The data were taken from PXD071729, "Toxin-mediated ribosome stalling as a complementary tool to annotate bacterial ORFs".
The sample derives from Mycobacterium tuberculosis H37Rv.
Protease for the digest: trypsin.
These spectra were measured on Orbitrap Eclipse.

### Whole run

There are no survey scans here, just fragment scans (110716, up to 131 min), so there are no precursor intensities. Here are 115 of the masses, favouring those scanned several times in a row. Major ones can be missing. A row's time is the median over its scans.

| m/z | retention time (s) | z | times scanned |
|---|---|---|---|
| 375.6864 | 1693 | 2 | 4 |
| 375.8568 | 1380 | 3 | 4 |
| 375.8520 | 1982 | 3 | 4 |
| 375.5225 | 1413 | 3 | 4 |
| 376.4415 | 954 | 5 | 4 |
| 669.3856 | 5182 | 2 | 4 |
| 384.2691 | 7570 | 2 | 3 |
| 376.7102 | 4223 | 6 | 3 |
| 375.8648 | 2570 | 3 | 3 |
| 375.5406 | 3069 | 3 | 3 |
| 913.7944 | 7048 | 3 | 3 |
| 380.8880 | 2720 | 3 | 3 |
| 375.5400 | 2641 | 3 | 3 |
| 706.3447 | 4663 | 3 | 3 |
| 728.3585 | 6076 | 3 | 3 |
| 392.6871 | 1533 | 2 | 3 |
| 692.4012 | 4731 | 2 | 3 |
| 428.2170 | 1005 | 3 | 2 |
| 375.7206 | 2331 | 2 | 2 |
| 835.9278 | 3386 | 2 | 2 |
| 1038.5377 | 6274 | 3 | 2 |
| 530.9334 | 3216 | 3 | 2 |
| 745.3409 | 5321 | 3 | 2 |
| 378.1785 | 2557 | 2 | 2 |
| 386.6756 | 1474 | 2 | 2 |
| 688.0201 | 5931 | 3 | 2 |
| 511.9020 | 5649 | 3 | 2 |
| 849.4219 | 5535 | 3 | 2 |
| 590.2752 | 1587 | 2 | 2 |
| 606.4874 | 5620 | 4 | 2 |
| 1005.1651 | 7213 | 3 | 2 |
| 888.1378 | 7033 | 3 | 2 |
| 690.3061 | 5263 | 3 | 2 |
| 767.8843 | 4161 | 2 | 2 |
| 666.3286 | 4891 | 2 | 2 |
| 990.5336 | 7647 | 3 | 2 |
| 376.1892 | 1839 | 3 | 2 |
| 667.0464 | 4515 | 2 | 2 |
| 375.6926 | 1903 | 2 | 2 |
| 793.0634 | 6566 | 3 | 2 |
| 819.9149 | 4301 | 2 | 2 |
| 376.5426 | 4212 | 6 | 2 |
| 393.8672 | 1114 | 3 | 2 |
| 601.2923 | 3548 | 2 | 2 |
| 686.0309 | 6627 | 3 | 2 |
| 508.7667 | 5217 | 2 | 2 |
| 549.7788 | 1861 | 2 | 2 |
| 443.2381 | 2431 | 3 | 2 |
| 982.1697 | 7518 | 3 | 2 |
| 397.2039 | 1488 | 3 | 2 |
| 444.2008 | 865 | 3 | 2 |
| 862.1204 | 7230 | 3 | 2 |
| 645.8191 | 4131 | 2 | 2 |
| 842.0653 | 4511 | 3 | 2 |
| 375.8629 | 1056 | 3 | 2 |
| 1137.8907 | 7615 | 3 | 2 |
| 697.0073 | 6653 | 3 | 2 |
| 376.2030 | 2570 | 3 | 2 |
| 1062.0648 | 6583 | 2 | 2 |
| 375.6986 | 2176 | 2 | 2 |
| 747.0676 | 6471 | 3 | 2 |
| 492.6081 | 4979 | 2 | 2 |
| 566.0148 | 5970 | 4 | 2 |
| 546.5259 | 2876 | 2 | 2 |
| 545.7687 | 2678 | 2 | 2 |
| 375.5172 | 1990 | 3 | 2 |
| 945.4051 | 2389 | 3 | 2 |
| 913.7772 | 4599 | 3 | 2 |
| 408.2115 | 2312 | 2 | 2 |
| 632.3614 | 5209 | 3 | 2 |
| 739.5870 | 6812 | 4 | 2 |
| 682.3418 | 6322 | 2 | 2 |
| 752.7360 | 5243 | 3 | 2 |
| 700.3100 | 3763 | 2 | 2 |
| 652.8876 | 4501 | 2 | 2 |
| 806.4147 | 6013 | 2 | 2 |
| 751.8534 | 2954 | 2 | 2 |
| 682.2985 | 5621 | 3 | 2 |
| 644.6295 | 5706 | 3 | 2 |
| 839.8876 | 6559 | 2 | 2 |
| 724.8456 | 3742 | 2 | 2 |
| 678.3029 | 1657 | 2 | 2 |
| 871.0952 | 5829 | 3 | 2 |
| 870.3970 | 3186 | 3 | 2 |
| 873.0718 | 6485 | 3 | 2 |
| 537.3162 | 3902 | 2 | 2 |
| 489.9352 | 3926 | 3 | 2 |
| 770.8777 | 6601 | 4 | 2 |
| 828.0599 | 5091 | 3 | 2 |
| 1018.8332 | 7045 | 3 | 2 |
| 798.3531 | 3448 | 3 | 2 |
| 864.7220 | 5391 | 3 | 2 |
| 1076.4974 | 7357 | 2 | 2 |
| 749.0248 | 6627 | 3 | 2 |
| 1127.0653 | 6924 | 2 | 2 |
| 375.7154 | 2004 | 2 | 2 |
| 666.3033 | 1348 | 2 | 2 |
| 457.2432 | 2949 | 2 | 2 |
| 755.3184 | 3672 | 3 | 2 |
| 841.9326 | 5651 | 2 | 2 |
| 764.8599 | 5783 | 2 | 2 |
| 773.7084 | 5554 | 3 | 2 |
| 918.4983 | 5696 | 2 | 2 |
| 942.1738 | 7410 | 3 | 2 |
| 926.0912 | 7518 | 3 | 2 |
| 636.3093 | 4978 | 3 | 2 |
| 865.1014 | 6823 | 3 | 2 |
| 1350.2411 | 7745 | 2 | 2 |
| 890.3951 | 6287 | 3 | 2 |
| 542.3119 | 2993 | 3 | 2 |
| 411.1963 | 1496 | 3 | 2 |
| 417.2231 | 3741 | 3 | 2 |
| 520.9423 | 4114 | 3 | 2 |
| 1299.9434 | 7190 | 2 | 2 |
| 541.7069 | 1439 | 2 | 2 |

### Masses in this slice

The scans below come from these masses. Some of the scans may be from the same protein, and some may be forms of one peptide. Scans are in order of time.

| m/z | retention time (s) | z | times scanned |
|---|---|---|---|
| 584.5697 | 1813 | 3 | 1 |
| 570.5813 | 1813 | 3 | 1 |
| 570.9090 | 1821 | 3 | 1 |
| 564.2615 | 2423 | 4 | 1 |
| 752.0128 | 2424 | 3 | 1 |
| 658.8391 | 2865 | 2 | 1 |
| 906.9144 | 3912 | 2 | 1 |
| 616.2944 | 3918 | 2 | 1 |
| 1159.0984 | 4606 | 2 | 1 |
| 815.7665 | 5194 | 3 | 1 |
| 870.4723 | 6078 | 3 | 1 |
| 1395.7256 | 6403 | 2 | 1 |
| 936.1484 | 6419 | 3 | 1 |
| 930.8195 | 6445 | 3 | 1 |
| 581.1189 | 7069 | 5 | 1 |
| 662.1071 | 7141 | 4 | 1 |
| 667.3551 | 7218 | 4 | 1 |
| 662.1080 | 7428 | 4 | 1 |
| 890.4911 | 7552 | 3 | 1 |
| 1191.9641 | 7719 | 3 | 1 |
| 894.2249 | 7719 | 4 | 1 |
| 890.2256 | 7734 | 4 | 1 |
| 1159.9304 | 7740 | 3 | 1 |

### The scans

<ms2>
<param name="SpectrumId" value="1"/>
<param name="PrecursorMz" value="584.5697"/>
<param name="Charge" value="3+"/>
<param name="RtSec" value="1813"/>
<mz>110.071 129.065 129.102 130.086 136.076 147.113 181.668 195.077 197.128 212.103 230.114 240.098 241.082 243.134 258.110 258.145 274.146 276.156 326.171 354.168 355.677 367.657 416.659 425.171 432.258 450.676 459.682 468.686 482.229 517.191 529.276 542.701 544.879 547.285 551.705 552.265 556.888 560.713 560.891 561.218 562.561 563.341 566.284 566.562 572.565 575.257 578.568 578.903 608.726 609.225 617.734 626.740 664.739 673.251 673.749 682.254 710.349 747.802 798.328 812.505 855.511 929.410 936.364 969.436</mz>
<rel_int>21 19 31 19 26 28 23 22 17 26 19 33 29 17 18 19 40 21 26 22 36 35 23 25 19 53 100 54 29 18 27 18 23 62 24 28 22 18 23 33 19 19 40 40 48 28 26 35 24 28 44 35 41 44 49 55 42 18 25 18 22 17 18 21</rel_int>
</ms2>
Best match: QEIENSDSDYDREK plus an aluminium ion in place of three protons (+23.958 Da), site not determined - 90%
Fragment ions:
459.682: y7-H2O++
547.285: y4
682.254: y11-H2O++
468.686: y7++
617.734: y10-H2O++
710.349: y5
274.146: y4++
355.677: y5++
578.903: parent-H2O+++ M+1
626.740: y10++
240.098: b2-H2O
129.102: y1-H2O
241.082: b2-NH3
482.229: b4-H2O
147.113: y1
529.276: y4-H2O
136.076: immonium Y
578.568: parent-H2O+++
798.328: b7-H2O
425.171: y6++
416.659: y6-NH3++
354.168: b3-NH3
276.156: y2
432.258: y3
258.145: y2-H2O
230.114: a2
130.086: y1-NH3
258.110: b2
560.713: y9-H2O++
936.364: y7
747.802: y12++
517.191: y8-H2O++
243.134: internal EI

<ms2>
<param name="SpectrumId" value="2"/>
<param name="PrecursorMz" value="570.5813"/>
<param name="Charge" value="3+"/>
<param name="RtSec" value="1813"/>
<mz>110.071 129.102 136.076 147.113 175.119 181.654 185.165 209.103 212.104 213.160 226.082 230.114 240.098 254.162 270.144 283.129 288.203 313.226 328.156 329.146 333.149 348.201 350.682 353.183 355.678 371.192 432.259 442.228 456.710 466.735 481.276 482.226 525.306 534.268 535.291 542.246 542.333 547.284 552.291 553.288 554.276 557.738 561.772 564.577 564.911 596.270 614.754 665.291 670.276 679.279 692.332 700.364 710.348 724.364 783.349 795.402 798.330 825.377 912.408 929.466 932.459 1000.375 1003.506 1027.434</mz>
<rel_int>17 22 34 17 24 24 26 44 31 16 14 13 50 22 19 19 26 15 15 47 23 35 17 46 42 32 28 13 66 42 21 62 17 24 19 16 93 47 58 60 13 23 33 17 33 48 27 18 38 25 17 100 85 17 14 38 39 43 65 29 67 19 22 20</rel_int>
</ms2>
Compared with scan 1, the neutral mass is about 41.97 Da lighter. Recurring here: scan 1's y1, y3, y4, y5 and y5++.
Best match: QEIE(-h2o)NSDSDYDREK - 75% or QE(-h2o)IENSDSDYDREK - 10%
The fragments leave the site open.
Fragment ions, assuming the first:
710.348: y5
456.710: y7++
912.408: y7
482.226: b4
240.098: b2-H2O
596.270: b5
547.284: y4
353.183: b3-H2O
825.377: y6
355.678: y5++
798.330: b7
670.276: y11++
136.076: immonium Y
564.911: parent-NH3+++
371.192: b3
432.259: y3
614.754: y10++
557.738: y9++
129.102: y1-H2O
1027.434: y8
665.291: b6-H2O
564.577: parent-H2O+++
692.332: y5-H2O
147.113: y1
226.082: internal E(-h2o)N
230.114: a2

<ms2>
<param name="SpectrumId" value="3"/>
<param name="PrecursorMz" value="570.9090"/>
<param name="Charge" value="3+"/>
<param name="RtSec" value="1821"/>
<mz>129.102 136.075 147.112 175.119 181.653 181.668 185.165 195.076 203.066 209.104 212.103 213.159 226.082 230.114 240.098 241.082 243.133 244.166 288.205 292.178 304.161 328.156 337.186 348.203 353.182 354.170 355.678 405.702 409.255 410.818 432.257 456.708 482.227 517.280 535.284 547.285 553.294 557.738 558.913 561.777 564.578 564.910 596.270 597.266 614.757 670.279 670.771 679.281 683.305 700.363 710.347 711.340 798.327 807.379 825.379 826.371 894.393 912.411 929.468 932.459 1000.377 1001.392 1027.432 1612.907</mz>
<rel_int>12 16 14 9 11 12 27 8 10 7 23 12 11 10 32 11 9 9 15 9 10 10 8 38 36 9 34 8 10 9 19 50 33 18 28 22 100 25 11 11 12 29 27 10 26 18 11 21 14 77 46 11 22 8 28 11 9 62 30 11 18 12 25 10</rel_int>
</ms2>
Compared with scan 1, the neutral mass is about 40.98 Da lighter. Recurring here: scan 1's y1, y3, y4, y5 and y5++.
Best match: (pyro)-QEIENSDSDYDREK - 99%
Fragment ions:
912.411: y7
456.708: y7++
710.347: y5
355.678: y5++
564.910: parent-H2O+++
825.379: y6
614.757: y10++
1027.432: y8
557.738: y9++
547.285: y4
679.281: y11++
432.257: y3
670.279: y11-H2O++
136.075: immonium Y
147.112: y1
129.102: y1-H2O
241.082: b2
670.771: y11-NH3++
894.393: y7-H2O
354.170: b3
807.379: y6-H2O

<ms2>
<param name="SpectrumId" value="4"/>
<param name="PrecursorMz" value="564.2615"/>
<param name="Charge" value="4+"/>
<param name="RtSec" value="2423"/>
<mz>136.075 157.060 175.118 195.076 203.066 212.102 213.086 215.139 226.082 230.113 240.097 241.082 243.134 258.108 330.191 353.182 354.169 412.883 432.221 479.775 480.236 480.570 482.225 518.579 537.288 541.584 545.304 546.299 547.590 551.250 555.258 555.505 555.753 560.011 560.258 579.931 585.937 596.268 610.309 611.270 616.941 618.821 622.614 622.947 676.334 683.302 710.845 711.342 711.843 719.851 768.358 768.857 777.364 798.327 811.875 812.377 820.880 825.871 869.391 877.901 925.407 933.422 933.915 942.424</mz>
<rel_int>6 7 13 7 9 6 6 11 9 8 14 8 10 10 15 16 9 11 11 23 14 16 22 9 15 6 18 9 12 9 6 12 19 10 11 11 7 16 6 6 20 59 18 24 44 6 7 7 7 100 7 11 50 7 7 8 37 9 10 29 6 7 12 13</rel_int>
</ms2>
Against scan 1, the neutral mass is about 502.33 Da heavier. Recurring here: that scan's b2. Shifted by that mass, divided by the ion's charge: scan 1's y6++ to 676.334 (y10++ here), y7++ to 719.851 (y11++ here), y10++ to 877.901 (y14++ here).
Best match: QEIENSDSDYDREKLQER - 99%
Fragment ions:
719.851: y11++
618.821: y9++
777.364: y12++
676.334: y10++
820.880: y13++
877.901: y14++
479.775: y7++
482.225: b4-H2O
545.304: y4
480.570: y11+++ M+1
353.182: b3-H2O
596.268: b5-H2O
537.288: y8++
480.236: y11+++
240.097: b2-H2O
942.424: y15++
175.118: y1
547.590: y13+++
933.915: y15-NH3++
432.221: y3
768.857: y12-NH3++
412.883: y9+++
215.139: internal EI-CO
243.134: internal EI
869.391: y14-NH3++
258.108: b2
203.066: internal SD
354.169: b3-NH3
518.579: y12+++
812.377: y13-H2O++ M+1
241.082: b2-NH3
230.113: a2
711.843: y11-NH3++ M+1
768.358: y12-H2O++
933.422: y15-H2O++
798.327: b7-H2O
711.342: y11-NH3++
710.845: y11-H2O++
811.875: y13-H2O++
136.075: immonium Y
610.309: y9-NH3++
683.302: b6-H2O

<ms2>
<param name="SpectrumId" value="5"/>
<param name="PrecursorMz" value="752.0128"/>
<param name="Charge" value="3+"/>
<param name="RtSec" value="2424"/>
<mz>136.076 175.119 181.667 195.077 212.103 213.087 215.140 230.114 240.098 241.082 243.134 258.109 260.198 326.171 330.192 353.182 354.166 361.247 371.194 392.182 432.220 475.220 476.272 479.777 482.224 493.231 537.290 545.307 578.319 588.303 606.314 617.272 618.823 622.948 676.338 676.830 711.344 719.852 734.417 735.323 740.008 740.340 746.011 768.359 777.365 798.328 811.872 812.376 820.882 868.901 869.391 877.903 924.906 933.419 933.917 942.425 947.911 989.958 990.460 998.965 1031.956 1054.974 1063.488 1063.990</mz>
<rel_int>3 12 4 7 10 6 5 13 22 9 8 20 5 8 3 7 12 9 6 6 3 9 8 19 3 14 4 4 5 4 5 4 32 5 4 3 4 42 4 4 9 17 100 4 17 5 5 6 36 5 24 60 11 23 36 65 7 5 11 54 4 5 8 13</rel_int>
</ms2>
Same neutral mass as scan 4, in a different charge state and at about the same time. Shared peaks include that scan's y8++, y9++, y10++, y11++, y12++, y13++, y14++ and y15++.
Best match: QEIENSDSDYDREKLQER - 99%
Fragment ions:
746.011: parent-H2O+++
942.425: y15++
877.903: y14++
998.965: y16++
719.852: y11++
933.917: y15-NH3++
820.882: y13++
618.823: y9++
869.391: y14-NH3++
933.419: y15-H2O++
240.098: b2-H2O
258.109: b2
479.777: y7++
777.365: y12++
230.114: a2
1063.990: y17++ M+1
175.119: y1
354.166: b3-NH3
990.460: y16-NH3++
241.082: b2-NH3
1063.488: y17++
243.134: internal EI
353.182: b3-H2O
812.376: y13-NH3++
371.194: b3
798.328: b7-H2O
1054.974: y17-NH3++
215.140: internal EI-CO
811.872: y13-H2O++
989.958: y16-H2O++
868.901: y14-H2O++
537.290: y8++
545.307: y4
768.359: y12-H2O++
1031.956: b17-NH3++
676.338: y10++
711.344: y11-NH3++
136.076: immonium Y
482.224: b4-H2O
432.220: y3

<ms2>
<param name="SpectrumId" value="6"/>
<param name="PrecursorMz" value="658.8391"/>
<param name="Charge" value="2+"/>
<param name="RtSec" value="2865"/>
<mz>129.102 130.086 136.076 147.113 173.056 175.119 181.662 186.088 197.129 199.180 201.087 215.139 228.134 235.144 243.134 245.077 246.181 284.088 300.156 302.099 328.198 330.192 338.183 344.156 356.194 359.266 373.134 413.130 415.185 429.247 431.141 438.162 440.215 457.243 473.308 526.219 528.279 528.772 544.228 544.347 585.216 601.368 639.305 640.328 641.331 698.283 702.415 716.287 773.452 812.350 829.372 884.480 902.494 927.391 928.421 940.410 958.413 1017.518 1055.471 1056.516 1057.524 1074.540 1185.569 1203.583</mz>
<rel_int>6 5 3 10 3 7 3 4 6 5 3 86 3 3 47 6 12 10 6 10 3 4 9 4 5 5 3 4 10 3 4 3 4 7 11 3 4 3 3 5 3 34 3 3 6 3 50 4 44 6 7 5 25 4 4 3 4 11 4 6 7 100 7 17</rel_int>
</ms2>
Best match: LEGDEATGANIVK - 99%
Fragment ions:
1074.540: y11
215.139: a2
702.415: y7
243.134: b2
773.452: y8
601.368: y6
902.494: y9
1203.583: y12
246.181: y2
1017.518: y10
473.308: y4
302.099: internal EGD
415.185: b4
284.088: internal EGD-H2O
147.113: y1
1057.524: y11-NH3
1185.569: y12-H2O
300.156: b3
129.102: y1-H2O
245.077: internal DE
884.480: y9-H2O
544.347: y5
130.086: y1-NH3
356.194: internal GANI
359.266: y3
186.088: internal AN
344.156: internal TGAN
431.141: internal EGDE
958.413: b10
544.228: b5
201.087: internal EA
940.410: b10-H2O
173.056: internal GD
228.134: internal NI
373.134: internal GDEA
528.772: y11-H2O++
526.219: b5-H2O

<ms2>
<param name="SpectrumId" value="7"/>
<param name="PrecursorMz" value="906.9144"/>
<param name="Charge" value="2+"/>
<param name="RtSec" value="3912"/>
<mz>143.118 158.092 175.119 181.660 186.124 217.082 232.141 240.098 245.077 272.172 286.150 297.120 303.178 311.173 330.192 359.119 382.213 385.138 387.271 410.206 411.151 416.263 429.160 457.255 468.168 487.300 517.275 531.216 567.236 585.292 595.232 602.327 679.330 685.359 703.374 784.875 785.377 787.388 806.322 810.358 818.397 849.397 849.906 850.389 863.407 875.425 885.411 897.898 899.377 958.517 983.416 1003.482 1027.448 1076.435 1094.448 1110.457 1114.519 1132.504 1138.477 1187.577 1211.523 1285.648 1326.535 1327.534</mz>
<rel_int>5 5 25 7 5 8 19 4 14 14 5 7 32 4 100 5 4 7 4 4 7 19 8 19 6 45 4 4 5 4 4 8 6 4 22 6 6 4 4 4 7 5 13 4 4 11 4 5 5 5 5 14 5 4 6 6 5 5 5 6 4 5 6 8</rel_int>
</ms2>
Best match: no reliable match

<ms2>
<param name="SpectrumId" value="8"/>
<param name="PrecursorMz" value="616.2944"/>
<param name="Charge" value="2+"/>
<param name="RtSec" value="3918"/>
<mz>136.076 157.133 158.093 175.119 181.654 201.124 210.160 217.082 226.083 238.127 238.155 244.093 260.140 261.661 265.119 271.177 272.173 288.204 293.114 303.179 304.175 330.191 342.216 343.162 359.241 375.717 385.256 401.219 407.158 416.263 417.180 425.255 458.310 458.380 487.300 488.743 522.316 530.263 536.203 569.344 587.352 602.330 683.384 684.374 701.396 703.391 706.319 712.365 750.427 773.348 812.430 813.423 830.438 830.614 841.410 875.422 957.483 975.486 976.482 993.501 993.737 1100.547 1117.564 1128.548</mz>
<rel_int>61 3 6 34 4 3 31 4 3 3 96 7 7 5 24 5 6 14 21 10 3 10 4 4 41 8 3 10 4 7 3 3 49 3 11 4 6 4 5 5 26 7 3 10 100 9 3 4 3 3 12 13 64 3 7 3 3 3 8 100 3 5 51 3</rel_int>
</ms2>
Best match: VEGAGDTDAIAGR - 50%
Fragment ions:
175.119: y1
487.300: y5
303.179: y3
602.330: y6
416.263: y4
158.093: y1-NH3
875.422: y9
201.124: a2

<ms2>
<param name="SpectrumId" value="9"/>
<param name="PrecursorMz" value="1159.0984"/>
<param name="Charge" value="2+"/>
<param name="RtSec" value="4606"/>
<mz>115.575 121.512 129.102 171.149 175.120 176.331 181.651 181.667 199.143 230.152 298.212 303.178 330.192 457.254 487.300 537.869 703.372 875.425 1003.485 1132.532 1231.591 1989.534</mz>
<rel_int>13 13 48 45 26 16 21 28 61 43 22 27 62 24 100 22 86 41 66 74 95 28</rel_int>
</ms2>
Best match: VVVTKDETTIVEGAGDTDAIAGR - 90%
Fragment ions:
487.300: y5
1231.591: y13
703.372: y7
1132.532: y12
1003.485: y11
199.143: b2
171.149: a2
230.152: internal TK
875.425: y9
303.178: y3
175.120: y1
298.212: b3

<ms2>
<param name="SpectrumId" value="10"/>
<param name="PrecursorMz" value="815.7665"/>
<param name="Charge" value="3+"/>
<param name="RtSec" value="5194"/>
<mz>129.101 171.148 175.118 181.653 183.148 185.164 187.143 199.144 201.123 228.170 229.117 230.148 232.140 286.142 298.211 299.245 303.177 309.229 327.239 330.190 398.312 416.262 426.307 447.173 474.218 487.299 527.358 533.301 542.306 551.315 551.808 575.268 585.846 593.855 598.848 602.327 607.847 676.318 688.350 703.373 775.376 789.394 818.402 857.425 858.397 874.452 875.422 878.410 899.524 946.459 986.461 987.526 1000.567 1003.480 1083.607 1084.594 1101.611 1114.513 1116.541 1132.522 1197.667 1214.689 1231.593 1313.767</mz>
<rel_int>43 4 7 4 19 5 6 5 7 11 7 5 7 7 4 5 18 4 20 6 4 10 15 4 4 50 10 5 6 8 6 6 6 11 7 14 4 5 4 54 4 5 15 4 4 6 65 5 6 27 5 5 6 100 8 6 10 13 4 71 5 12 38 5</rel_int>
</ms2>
Against scan 9, this peptide measures about 128.10 Da heavier. The peaks in common include that scan's y1, y3, y5, y7, y9, y11, y12 and y13. Moved by the same mass: scan 9's b2 to 327.239 (b3 here), b3 to 426.307 (b4 here).
Best match: KVVVTKDETTIVEGAGDTDAIAGR - 99%
Fragment ions:
1003.480: y11
1132.522: y12
875.422: y9
703.373: y7
487.299: y5
1231.593: y13
946.459: y10
327.239: b3
303.177: y3
426.307: b4
818.402: y8
602.327: y6
1114.513: y12-H2O
1214.689: b11
228.170: b2
1101.611: b10
416.262: y4
527.358: b5
1083.607: b10-H2O
551.315: b10++
232.140: y2
175.118: y1
598.848: b11-H2O++
229.117: internal VE
201.123: internal VT
286.142: internal VEG
542.306: b10-H2O++
1084.594: b10-NH3
899.524: b8
1000.567: b9
986.461: y11-NH3
1197.667: b11-NH3
230.148: internal TK
1313.767: b12
199.144: internal VV
299.245: a3
398.312: a4
607.847: b11++
171.148: internal VV-CO
474.218: internal TKDE
858.397: y9-NH3
298.211: internal VVV
447.173: internal DETT
309.229: b3-H2O

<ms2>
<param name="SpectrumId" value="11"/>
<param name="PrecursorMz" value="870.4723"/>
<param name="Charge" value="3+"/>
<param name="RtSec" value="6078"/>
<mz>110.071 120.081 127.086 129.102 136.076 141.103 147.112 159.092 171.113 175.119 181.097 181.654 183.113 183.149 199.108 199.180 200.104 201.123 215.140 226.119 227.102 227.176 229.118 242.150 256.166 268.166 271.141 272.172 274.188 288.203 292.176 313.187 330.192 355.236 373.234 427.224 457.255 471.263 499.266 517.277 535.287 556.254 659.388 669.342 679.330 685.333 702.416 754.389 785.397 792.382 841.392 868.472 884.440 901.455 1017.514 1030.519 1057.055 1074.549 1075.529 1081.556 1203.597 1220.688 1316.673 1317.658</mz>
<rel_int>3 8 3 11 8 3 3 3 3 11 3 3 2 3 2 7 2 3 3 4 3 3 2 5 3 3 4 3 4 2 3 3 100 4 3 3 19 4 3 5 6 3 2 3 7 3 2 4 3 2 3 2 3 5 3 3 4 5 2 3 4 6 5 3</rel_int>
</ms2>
Compared with scan 6, the neutral mass is about 1292.73 Da heavier. Recurring here: scan 6's y1, y7, y10, y11 and y12.
Best match: LLQAAPTLDELKLEGDEATGANIVK - 90%
Fragment ions:
129.102: y1-H2O
199.180: a2
1074.549: y11
901.455: y17++
1316.673: y13
1203.597: y12
1057.055: y20++
355.236: b3
147.112: y1
227.176: b2
1017.514: y10
702.416: y7

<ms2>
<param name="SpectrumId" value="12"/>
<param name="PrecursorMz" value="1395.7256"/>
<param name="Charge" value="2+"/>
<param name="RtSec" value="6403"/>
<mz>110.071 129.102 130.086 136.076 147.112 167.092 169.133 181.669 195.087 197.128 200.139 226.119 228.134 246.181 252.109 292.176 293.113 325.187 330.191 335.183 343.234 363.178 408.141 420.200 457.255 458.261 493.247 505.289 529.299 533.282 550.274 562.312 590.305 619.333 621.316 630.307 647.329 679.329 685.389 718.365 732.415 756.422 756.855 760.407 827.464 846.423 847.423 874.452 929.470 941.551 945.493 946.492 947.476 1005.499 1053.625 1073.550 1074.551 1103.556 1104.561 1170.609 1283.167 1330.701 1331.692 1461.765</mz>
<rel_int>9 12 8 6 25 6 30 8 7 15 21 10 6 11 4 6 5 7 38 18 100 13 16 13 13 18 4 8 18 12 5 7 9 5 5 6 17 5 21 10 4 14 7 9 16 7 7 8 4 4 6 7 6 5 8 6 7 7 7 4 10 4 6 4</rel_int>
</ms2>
Best match: NLPAGHGLNAQTGVYEDLLAAGVADPVK - 99%
Fragment ions:
343.234: y3
169.133: internal PV-CO
147.112: y1
200.139: a2
685.389: y7
458.261: y4
529.299: y5
647.329: b7
408.141: internal YED
827.464: y9
197.128: internal PV
756.422: y8
420.200: internal PAGHG
363.178: internal PAGH
533.282: internal PAGHGL
129.102: y1-H2O
246.181: y2
226.119: internal PAG
590.305: b6
110.071: immonium H
760.407: b8
1053.625: y11
874.452: b9
130.086: y1-NH3
562.312: a6
195.087: internal GH
1074.551: b11 M+1
325.187: b3
946.492: b10 M+1
1073.550: b11
136.076: immonium Y
228.134: b2
945.493: b10
167.092: internal GH-CO
619.333: a7
293.113: internal YE
252.109: internal GHG
732.415: a8

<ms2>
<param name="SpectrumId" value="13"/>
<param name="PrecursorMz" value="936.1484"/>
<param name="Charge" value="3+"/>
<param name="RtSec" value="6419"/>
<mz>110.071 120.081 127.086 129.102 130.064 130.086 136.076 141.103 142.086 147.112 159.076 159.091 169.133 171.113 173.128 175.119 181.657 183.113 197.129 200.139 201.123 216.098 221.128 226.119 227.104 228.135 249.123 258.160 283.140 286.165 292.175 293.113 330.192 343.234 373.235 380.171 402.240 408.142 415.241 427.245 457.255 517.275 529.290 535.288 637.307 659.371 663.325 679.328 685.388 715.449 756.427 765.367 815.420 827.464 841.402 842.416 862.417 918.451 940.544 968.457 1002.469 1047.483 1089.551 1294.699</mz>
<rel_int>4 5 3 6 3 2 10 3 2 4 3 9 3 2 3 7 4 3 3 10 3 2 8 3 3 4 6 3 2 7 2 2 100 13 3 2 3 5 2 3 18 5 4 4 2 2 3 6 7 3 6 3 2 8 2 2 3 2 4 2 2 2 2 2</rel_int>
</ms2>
Best match: NLPAGH(ox)GLNAQTGVYEDLLAAGVADPVK - 25% or NLP(ox)AGHGLNAQTGVYEDLLAAGVADPVK - 10%
The fragments leave the site open.
Fragment ions, assuming the first:
343.234: y3
136.076: immonium Y
200.139: a2
827.464: y9
685.388: y7
129.102: y1-H2O
756.427: y8
408.142: internal YED
147.112: y1
110.071: immonium H
228.135: b2
940.544: y10
529.290: y5
226.119: internal PAG
663.325: b7
130.086: y1-NH3
1089.551: b11

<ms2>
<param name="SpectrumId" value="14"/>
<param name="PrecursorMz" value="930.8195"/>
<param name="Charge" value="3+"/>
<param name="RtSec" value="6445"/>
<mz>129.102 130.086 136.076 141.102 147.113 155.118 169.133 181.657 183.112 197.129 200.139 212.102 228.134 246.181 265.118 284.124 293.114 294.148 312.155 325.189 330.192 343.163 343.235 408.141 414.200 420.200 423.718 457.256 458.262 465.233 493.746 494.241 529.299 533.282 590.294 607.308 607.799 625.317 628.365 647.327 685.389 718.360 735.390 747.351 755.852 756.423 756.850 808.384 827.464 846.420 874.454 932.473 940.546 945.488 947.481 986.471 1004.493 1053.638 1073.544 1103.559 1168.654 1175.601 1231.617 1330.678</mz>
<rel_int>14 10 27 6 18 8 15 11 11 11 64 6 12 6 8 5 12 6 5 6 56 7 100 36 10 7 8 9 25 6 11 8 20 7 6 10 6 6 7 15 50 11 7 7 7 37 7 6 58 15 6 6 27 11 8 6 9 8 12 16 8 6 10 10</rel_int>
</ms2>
The same neutral mass as scan 12, at another charge. Recurring here: that scan's y2, y3, y4, y5, y7, y8, y9 and y11.
Best match: NLPAGHGLNAQTGVYEDLLAAGVADPVK - 99%
Fragment ions:
343.235: y3
200.139: a2
827.464: y9
685.389: y7
756.423: y8
408.141: internal YED
940.546: y10
136.076: immonium Y
458.262: y4
529.299: y5
147.113: y1
169.133: internal PV-CO
647.327: b7
129.102: y1-H2O
228.134: b2
293.114: internal YE
1073.544: b11
197.129: internal PV
945.488: b10
607.308: b13-H2O++
1330.678: b14
130.086: y1-NH3
1231.617: b13
1168.654: y12
265.118: internal YE-CO
1053.638: y11
420.200: internal PAGHG
628.365: y6
533.282: internal PAGHGL
343.163: internal GVAD
325.189: b3
246.181: y2
607.799: b13-NH3++
874.454: b9
312.155: internal DPV
284.124: internal ADP

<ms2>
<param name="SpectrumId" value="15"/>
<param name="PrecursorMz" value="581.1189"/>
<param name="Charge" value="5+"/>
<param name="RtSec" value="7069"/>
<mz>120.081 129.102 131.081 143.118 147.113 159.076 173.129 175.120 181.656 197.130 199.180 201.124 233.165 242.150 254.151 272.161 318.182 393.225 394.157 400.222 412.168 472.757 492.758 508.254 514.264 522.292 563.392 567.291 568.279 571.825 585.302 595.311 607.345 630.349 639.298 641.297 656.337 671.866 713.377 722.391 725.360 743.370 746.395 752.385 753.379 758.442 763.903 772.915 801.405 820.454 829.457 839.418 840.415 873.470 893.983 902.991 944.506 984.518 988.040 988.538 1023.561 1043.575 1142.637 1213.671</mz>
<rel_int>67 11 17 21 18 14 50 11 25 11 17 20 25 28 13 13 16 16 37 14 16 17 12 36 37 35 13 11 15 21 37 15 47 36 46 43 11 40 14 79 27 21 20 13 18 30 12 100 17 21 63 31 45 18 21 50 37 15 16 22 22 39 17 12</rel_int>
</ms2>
Best match: SALQNAASIAGLFLTTEAVVADKPEKEK - 99%
Fragment ions:
772.915: y14++
722.391: y13++
120.081: immonium F
829.457: y15++
173.129: internal SI-CO
902.991: y16++
607.345: y11++
671.866: y12++
1043.575: y9
944.506: y8
585.302: b6
514.264: b5
630.349: y5
522.292: y9++
758.442: y6
242.150: internal LQ
725.360: b8-H2O
1023.561: y19++
988.538: y18++ M+1
893.983: y16-H2O++
571.825: y10++
743.370: b8
820.454: y15-H2O++
201.124: internal SI
147.113: y1
873.470: y7
131.081: a2
1142.637: y10
472.757: y8++
988.040: y18++
318.182: internal GLF
984.518: b11
568.279: b6-NH3
159.076: b2
400.222: b4
254.151: b3-H2O
272.161: b3
763.903: y14-H2O++
1213.671: y11
567.291: b6-H2O
656.337: b7
129.102: y1-H2O

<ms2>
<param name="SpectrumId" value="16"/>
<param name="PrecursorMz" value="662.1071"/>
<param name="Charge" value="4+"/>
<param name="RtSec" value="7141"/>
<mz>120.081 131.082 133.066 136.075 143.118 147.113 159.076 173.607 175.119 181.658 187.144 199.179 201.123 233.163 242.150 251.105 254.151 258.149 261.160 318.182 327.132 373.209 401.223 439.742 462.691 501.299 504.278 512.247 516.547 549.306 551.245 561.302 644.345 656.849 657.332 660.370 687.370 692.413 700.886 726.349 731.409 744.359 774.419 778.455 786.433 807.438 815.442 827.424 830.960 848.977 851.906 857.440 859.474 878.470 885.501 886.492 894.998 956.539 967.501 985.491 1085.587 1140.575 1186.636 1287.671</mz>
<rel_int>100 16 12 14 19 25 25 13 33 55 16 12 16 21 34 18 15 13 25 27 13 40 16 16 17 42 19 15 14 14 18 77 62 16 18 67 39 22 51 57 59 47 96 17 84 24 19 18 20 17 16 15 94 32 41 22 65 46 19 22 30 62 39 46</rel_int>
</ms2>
Best match: SALQN(deam)AASIAGLFLTTEAVVADKPEK - 80% or SALQ(deam)NAASIAGLFLTTEAVVADKPEK - 20%
The fragments leave the site open.
Fragment ions, assuming the first:
120.081: immonium F
774.419: y14++
859.474: y16++
786.433: y7
894.998: y17++
644.345: y12++
726.349: b8-H2O
700.886: y13++
744.359: b8
956.539: y9
1287.671: y12
501.299: y4
885.501: y8
373.209: y3
1186.636: y11
687.370: y6
242.150: y4-H2O++
1085.587: y10
318.182: internal GLF
159.076: b2
261.160: internal LF
147.113: y1
886.492: y17-NH3++
985.491: b11
233.163: internal LF-CO
830.960: y15++
967.501: b11-H2O
657.332: b7
201.123: internal SI
131.082: a2
857.440: b9
254.151: b3-H2O
258.149: y2-H2O

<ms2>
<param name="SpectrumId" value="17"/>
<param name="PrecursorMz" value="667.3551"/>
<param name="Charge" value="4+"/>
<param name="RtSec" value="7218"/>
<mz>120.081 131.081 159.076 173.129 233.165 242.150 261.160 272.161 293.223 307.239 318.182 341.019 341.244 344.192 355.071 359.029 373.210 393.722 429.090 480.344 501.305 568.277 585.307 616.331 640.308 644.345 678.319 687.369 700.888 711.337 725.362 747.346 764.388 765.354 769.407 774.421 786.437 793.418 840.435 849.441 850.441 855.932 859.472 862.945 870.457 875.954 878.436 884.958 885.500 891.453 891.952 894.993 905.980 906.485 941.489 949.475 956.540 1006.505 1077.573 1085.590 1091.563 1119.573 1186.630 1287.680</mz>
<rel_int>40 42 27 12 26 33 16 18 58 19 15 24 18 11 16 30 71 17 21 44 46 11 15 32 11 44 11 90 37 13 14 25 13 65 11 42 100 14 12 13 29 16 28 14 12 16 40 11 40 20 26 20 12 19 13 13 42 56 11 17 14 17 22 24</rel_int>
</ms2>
Best match: unknown

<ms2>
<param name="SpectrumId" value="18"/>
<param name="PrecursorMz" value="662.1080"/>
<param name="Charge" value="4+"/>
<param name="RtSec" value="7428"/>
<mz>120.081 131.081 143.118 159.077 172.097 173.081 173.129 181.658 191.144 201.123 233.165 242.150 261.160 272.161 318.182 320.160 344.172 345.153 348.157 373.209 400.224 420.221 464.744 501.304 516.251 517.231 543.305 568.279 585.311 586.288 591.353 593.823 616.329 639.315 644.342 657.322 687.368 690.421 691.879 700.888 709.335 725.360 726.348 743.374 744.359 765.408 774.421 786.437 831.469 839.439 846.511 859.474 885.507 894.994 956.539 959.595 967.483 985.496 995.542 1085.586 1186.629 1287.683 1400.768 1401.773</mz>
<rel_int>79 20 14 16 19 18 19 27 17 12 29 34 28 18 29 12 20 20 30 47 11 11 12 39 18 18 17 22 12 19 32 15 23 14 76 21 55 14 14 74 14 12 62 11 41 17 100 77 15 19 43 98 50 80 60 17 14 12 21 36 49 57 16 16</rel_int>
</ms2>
Relative to scan 15, this peptide measures about 256.16 Da lighter. The peaks in common include scan 15's b2, b3 and b4.
Best match: SALQN(deam)AASIAGLFLTTEAVVADKPEK - 90% or SALQ(deam)NAASIAGLFLTTEAVVADKPEK - 5%
The fragments leave the site open.
Fragment ions, assuming the first:
774.421: y14++
859.474: y16++
894.994: y17++
120.081: immonium F
786.437: y7
644.342: y12++
700.888: y13++
726.348: b8-H2O
956.539: y9
1287.683: y12
687.368: y6
885.507: y8
1186.629: y11
373.209: y3
744.359: b8
501.304: y4
1085.586: y10
242.150: y4-H2O++
318.182: internal GLF
233.165: internal LF-CO
261.160: internal LF
616.329: y5
568.279: b6-H2O
657.322: b7
131.081: a2
586.288: b6
173.129: internal SI-CO
272.161: b3
159.077: b2
1401.773: y13 M+1
1400.768: y13
593.823: y11++
639.315: b7-H2O
691.879: y13-H2O++
967.483: b11-H2O
985.496: b11
201.123: internal SI
585.311: y11-NH3++
400.224: b4

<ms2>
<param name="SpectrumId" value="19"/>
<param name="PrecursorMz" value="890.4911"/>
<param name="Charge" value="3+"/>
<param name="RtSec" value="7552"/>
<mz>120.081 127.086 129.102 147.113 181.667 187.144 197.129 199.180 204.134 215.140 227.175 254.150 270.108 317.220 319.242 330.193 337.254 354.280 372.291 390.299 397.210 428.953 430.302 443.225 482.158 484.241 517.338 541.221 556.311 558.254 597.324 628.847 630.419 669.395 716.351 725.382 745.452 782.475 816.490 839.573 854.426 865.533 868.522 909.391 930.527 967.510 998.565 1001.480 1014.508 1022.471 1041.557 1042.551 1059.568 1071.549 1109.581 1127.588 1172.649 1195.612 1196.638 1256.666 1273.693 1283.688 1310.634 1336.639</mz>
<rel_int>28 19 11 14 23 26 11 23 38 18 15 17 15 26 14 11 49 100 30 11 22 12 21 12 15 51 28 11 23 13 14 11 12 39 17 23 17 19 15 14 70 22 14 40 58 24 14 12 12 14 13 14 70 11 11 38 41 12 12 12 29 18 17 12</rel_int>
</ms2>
Best match: ILTGGQVISEEVGLTLENADLSLLGK - 99%
Fragment ions:
1059.568: y10
930.527: y9
1172.649: y11
669.395: b7
204.134: y2
1127.588: b11
1273.693: y12
517.338: y5
317.220: y3
187.144: internal LT-CO
199.180: a2
430.302: y4
782.475: b8
215.140: internal LT
1283.688: b13
745.452: y7
227.175: b2
816.490: y8
998.565: b10
1042.551: y10-NH3
147.113: y1
1041.557: y10-H2O
630.419: y6
1256.666: y12-NH3
628.847: y12-NH3++
129.102: y1-H2O
1109.581: b11-H2O
197.129: internal LT-H2O

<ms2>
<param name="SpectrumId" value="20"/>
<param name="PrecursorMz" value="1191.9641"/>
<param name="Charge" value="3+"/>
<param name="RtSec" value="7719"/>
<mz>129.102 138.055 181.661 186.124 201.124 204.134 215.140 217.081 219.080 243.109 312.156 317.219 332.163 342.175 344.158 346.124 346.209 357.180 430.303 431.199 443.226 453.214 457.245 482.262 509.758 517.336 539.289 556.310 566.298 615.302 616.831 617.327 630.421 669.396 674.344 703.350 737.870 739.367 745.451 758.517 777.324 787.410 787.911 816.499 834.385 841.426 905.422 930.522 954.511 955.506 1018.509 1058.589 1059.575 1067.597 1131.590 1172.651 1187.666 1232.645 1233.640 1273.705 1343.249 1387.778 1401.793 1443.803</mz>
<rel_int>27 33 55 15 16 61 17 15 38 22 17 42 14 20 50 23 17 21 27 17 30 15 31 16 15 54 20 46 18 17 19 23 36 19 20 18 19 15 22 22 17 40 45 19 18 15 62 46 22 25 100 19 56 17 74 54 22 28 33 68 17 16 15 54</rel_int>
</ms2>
Against scan 19, the neutral mass is about 904.42 Da heavier. Recurring here: that scan's y4, y5, y6, y7, y9, y10, y11 and y12. Shifted by that mass: scan 19's b2 to 1131.590 (b10 here).
Best match: KAM(ox)LQDMAILTGGQVISEEVGLTLENADLSLLGK - 85% or KAMLQDM(ox)AILTGGQVISEEVGLTLENADLSLLGK - 10%
The fragments leave the site open.
Fragment ions, assuming the first:
1018.509: b9
1131.590: b10
1273.705: y12
905.422: b8
204.134: y2
1059.575: y10
1443.803: y14
1172.651: y11
517.336: y5
344.158: internal TGGQ
930.522: y9
787.911: b15++ M+1
317.219: y3
787.410: b15++
219.080: internal AM(ox)
630.421: y6
1233.640: b11 M+1
443.226: b4-NH3
1232.645: b11
430.303: y4
129.102: y1-H2O
617.327: b11++ M+1
346.124: internal SEE
745.451: y7
954.511: b9-CH4SO
243.109: internal GGQ
357.180: internal LQD
342.175: internal GGQV
616.831: b11++
737.870: b14++
834.385: b7
703.350: b6
566.298: b10++
1067.597: b10-CH4SO
215.140: internal LT
431.199: internal DMAI
201.124: internal IS
453.214: b8++
217.081: internal SE
509.758: b9++
186.124: y2-H2O
841.426: b8-CH4SO
332.163: internal AM(ox)L

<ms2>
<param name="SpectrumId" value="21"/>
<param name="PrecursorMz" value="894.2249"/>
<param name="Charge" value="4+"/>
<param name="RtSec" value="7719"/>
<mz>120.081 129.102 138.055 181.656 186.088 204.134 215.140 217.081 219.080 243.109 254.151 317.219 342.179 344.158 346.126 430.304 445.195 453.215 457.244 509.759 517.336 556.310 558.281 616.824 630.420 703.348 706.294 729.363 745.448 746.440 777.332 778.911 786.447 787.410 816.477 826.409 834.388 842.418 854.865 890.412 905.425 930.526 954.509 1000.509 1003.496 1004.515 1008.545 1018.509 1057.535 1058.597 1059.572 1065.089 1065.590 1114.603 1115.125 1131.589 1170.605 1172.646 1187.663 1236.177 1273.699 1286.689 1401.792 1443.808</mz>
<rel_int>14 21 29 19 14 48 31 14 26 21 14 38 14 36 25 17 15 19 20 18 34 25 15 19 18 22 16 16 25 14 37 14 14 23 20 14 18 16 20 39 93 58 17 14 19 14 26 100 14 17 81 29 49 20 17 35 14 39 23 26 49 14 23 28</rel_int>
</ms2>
Same neutral mass as scan 20, at another charge and at about the same time. Recurring here: scan 20's y5, y6, y7, y9, y10, y11, y12 and y14.
Best match: KAM(ox)LQDMAILTGGQVISEEVGLTLENADLSLLGK - 95%
Fragment ions:
1018.509: b9
905.425: b8
1059.572: y10
930.526: y9
1273.699: y12
204.134: y2
1172.646: y11
317.219: y3
344.158: internal TGGQ
1131.589: b10
517.336: y5
215.140: internal LT
1443.808: y14
219.080: internal AM(ox)
745.448: y7
346.126: internal SEE
787.410: b15++
703.348: b6
129.102: y1-H2O
243.109: internal GGQ
1114.603: y21++
816.477: y8
453.215: b8++
616.824: b11++
834.388: b7
630.420: y6
509.759: b9++
430.304: y4
954.509: b9-CH4SO
729.363: b14-NH3++
445.195: internal SEEV
1057.535: b20-NH3++
342.179: internal GGQV
217.081: internal SE
186.088: internal GQ

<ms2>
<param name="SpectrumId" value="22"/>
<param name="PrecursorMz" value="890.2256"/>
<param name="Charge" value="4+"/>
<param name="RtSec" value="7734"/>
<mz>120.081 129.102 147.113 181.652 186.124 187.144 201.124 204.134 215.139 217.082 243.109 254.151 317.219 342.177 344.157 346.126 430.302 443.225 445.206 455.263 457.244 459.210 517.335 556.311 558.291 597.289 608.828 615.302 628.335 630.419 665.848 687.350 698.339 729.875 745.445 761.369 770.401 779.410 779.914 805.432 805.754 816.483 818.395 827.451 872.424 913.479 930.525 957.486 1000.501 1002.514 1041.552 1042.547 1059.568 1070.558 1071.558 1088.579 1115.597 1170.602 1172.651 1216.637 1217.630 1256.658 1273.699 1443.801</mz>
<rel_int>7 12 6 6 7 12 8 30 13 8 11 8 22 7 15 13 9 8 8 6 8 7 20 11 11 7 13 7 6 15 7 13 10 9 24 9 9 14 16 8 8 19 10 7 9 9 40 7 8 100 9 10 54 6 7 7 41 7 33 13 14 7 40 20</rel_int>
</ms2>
Relative to scan 20, the neutral mass is about 16.00 Da lighter. The peaks in common include that scan's y5, y6, y7, y9, y10, y11, y12 and y14. Shifted by that mass: that scan's b6 to 687.350, b7 to 818.395, b9 to 1002.514, b10 to 1115.597, b11 to 1216.637.
Best match: KAMLQDMAILTGGQVISEEVGLTLENADLSLLGK - 99%
Fragment ions:
1002.514: b9
1059.568: y10
1115.597: b10
930.525: y9
1273.699: y12
1172.651: y11
204.134: y2
745.445: y7
317.219: y3
517.335: y5
1443.801: y14
816.483: y8
779.914: b15++ M+1
630.419: y6
344.157: internal TGGQ
1217.630: b11 M+1
779.410: b15++
687.350: b6
608.828: b11++
215.139: internal LT
346.126: internal SEE
1216.637: b11
187.144: internal LT-CO
129.102: y1-H2O
243.109: internal GGQ
818.395: b7
1042.547: y10-NH3
430.302: y4
770.401: b15-H2O++
729.875: b14++
1041.552: y10-H2O
217.082: internal SE
201.124: internal IS
459.210: internal ISEE
342.177: internal GGQV
186.124: y2-H2O
665.848: b13++
147.113: y1
628.335: b12-H2O++

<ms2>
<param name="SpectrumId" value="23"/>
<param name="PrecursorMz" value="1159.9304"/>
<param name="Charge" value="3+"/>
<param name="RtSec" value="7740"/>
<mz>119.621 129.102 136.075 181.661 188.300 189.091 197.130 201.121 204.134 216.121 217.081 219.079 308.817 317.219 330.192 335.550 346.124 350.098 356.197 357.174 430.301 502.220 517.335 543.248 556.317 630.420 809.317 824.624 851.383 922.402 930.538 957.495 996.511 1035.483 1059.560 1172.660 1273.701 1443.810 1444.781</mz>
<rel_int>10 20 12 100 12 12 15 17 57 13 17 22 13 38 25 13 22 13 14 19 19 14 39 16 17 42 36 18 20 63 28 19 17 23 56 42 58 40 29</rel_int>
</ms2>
Best match: AM(ox)LQDM(diox)AILTGGQVISEEVGLTLENADLSLLGK - 35%
Fragment ions:
922.402: b8
1273.701: y12
204.134: y2
1059.560: y10
1172.660: y11
630.420: y6
1443.810: y14
517.335: y5
317.219: y3
809.317: b7
930.538: y9
1035.483: b9
346.124: internal SEE
219.079: b2
129.102: y1-H2O
430.301: y4
357.174: internal LQD
201.121: internal IS
217.081: internal SE

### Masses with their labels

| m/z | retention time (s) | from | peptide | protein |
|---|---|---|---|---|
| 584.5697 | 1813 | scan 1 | QEIENSDSDYDREK plus an aluminium ion in place of three protons (+23.958 Da), site not determined | groEL2 |
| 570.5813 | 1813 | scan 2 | QEIE(-h2o)NSDSDYDREK (site uncertain) | groEL2 |
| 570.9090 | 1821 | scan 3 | (pyro)-QEIENSDSDYDREK | groEL2 |
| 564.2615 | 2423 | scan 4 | QEIENSDSDYDREKLQER | groEL2 |
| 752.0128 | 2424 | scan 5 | QEIENSDSDYDREKLQER | groEL2 |
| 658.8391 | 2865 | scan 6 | LEGDEATGANIVK | groEL2 |
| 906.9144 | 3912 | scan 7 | no label | - |
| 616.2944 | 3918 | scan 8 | VEGAGDTDAIAGR (only a guess) | groEL2, if the peptide is right |
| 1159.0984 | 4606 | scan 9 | VVVTKDETTIVEGAGDTDAIAGR | groEL2 |
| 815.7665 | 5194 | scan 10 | KVVVTKDETTIVEGAGDTDAIAGR | groEL2 |
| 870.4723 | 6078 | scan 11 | LLQAAPTLDELKLEGDEATGANIVK | groEL2 |
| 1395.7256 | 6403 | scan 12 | NLPAGHGLNAQTGVYEDLLAAGVADPVK | groEL2 |
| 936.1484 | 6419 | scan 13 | NLPAGH(ox)GLNAQTGVYEDLLAAGVADPVK (only a guess) | groEL2, if the peptide is right |
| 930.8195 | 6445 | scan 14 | NLPAGHGLNAQTGVYEDLLAAGVADPVK | groEL2 |
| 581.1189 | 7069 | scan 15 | SALQNAASIAGLFLTTEAVVADKPEKEK | groEL2 |
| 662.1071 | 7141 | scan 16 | SALQN(deam)AASIAGLFLTTEAVVADKPEK (site uncertain) | groEL2 |
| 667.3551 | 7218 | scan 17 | no label | - |
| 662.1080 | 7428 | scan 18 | SALQN(deam)AASIAGLFLTTEAVVADKPEK (site uncertain) | groEL2 |
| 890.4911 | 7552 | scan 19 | ILTGGQVISEEVGLTLENADLSLLGK | groEL2 |
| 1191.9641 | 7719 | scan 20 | KAM(ox)LQDMAILTGGQVISEEVGLTLENADLSLLGK (site uncertain) | groEL2 |
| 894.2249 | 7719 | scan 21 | KAM(ox)LQDMAILTGGQVISEEVGLTLENADLSLLGK | groEL2 |
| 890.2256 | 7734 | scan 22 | KAMLQDMAILTGGQVISEEVGLTLENADLSLLGK | groEL2 |
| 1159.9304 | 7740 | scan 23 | AM(ox)LQDM(diox)AILTGGQVISEEVGLTLENADLSLLGK (only a guess) | groEL2, if the peptide is right |

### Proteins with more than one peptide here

- Scans 1, 2, 3, 4, 5, 6, 9, 10, 11, 12, 14, 15, 16, 18, 19, 20, 21 and 22: 11 peptides of Chaperonin GroEL 2 (groEL2, P9WPE7). These scans cover residues 284-317, 320-343, 349-366, 417-441, 468-495 and 499-526 of its 540 residues. Scans 8, 13 and 23 may belong here too.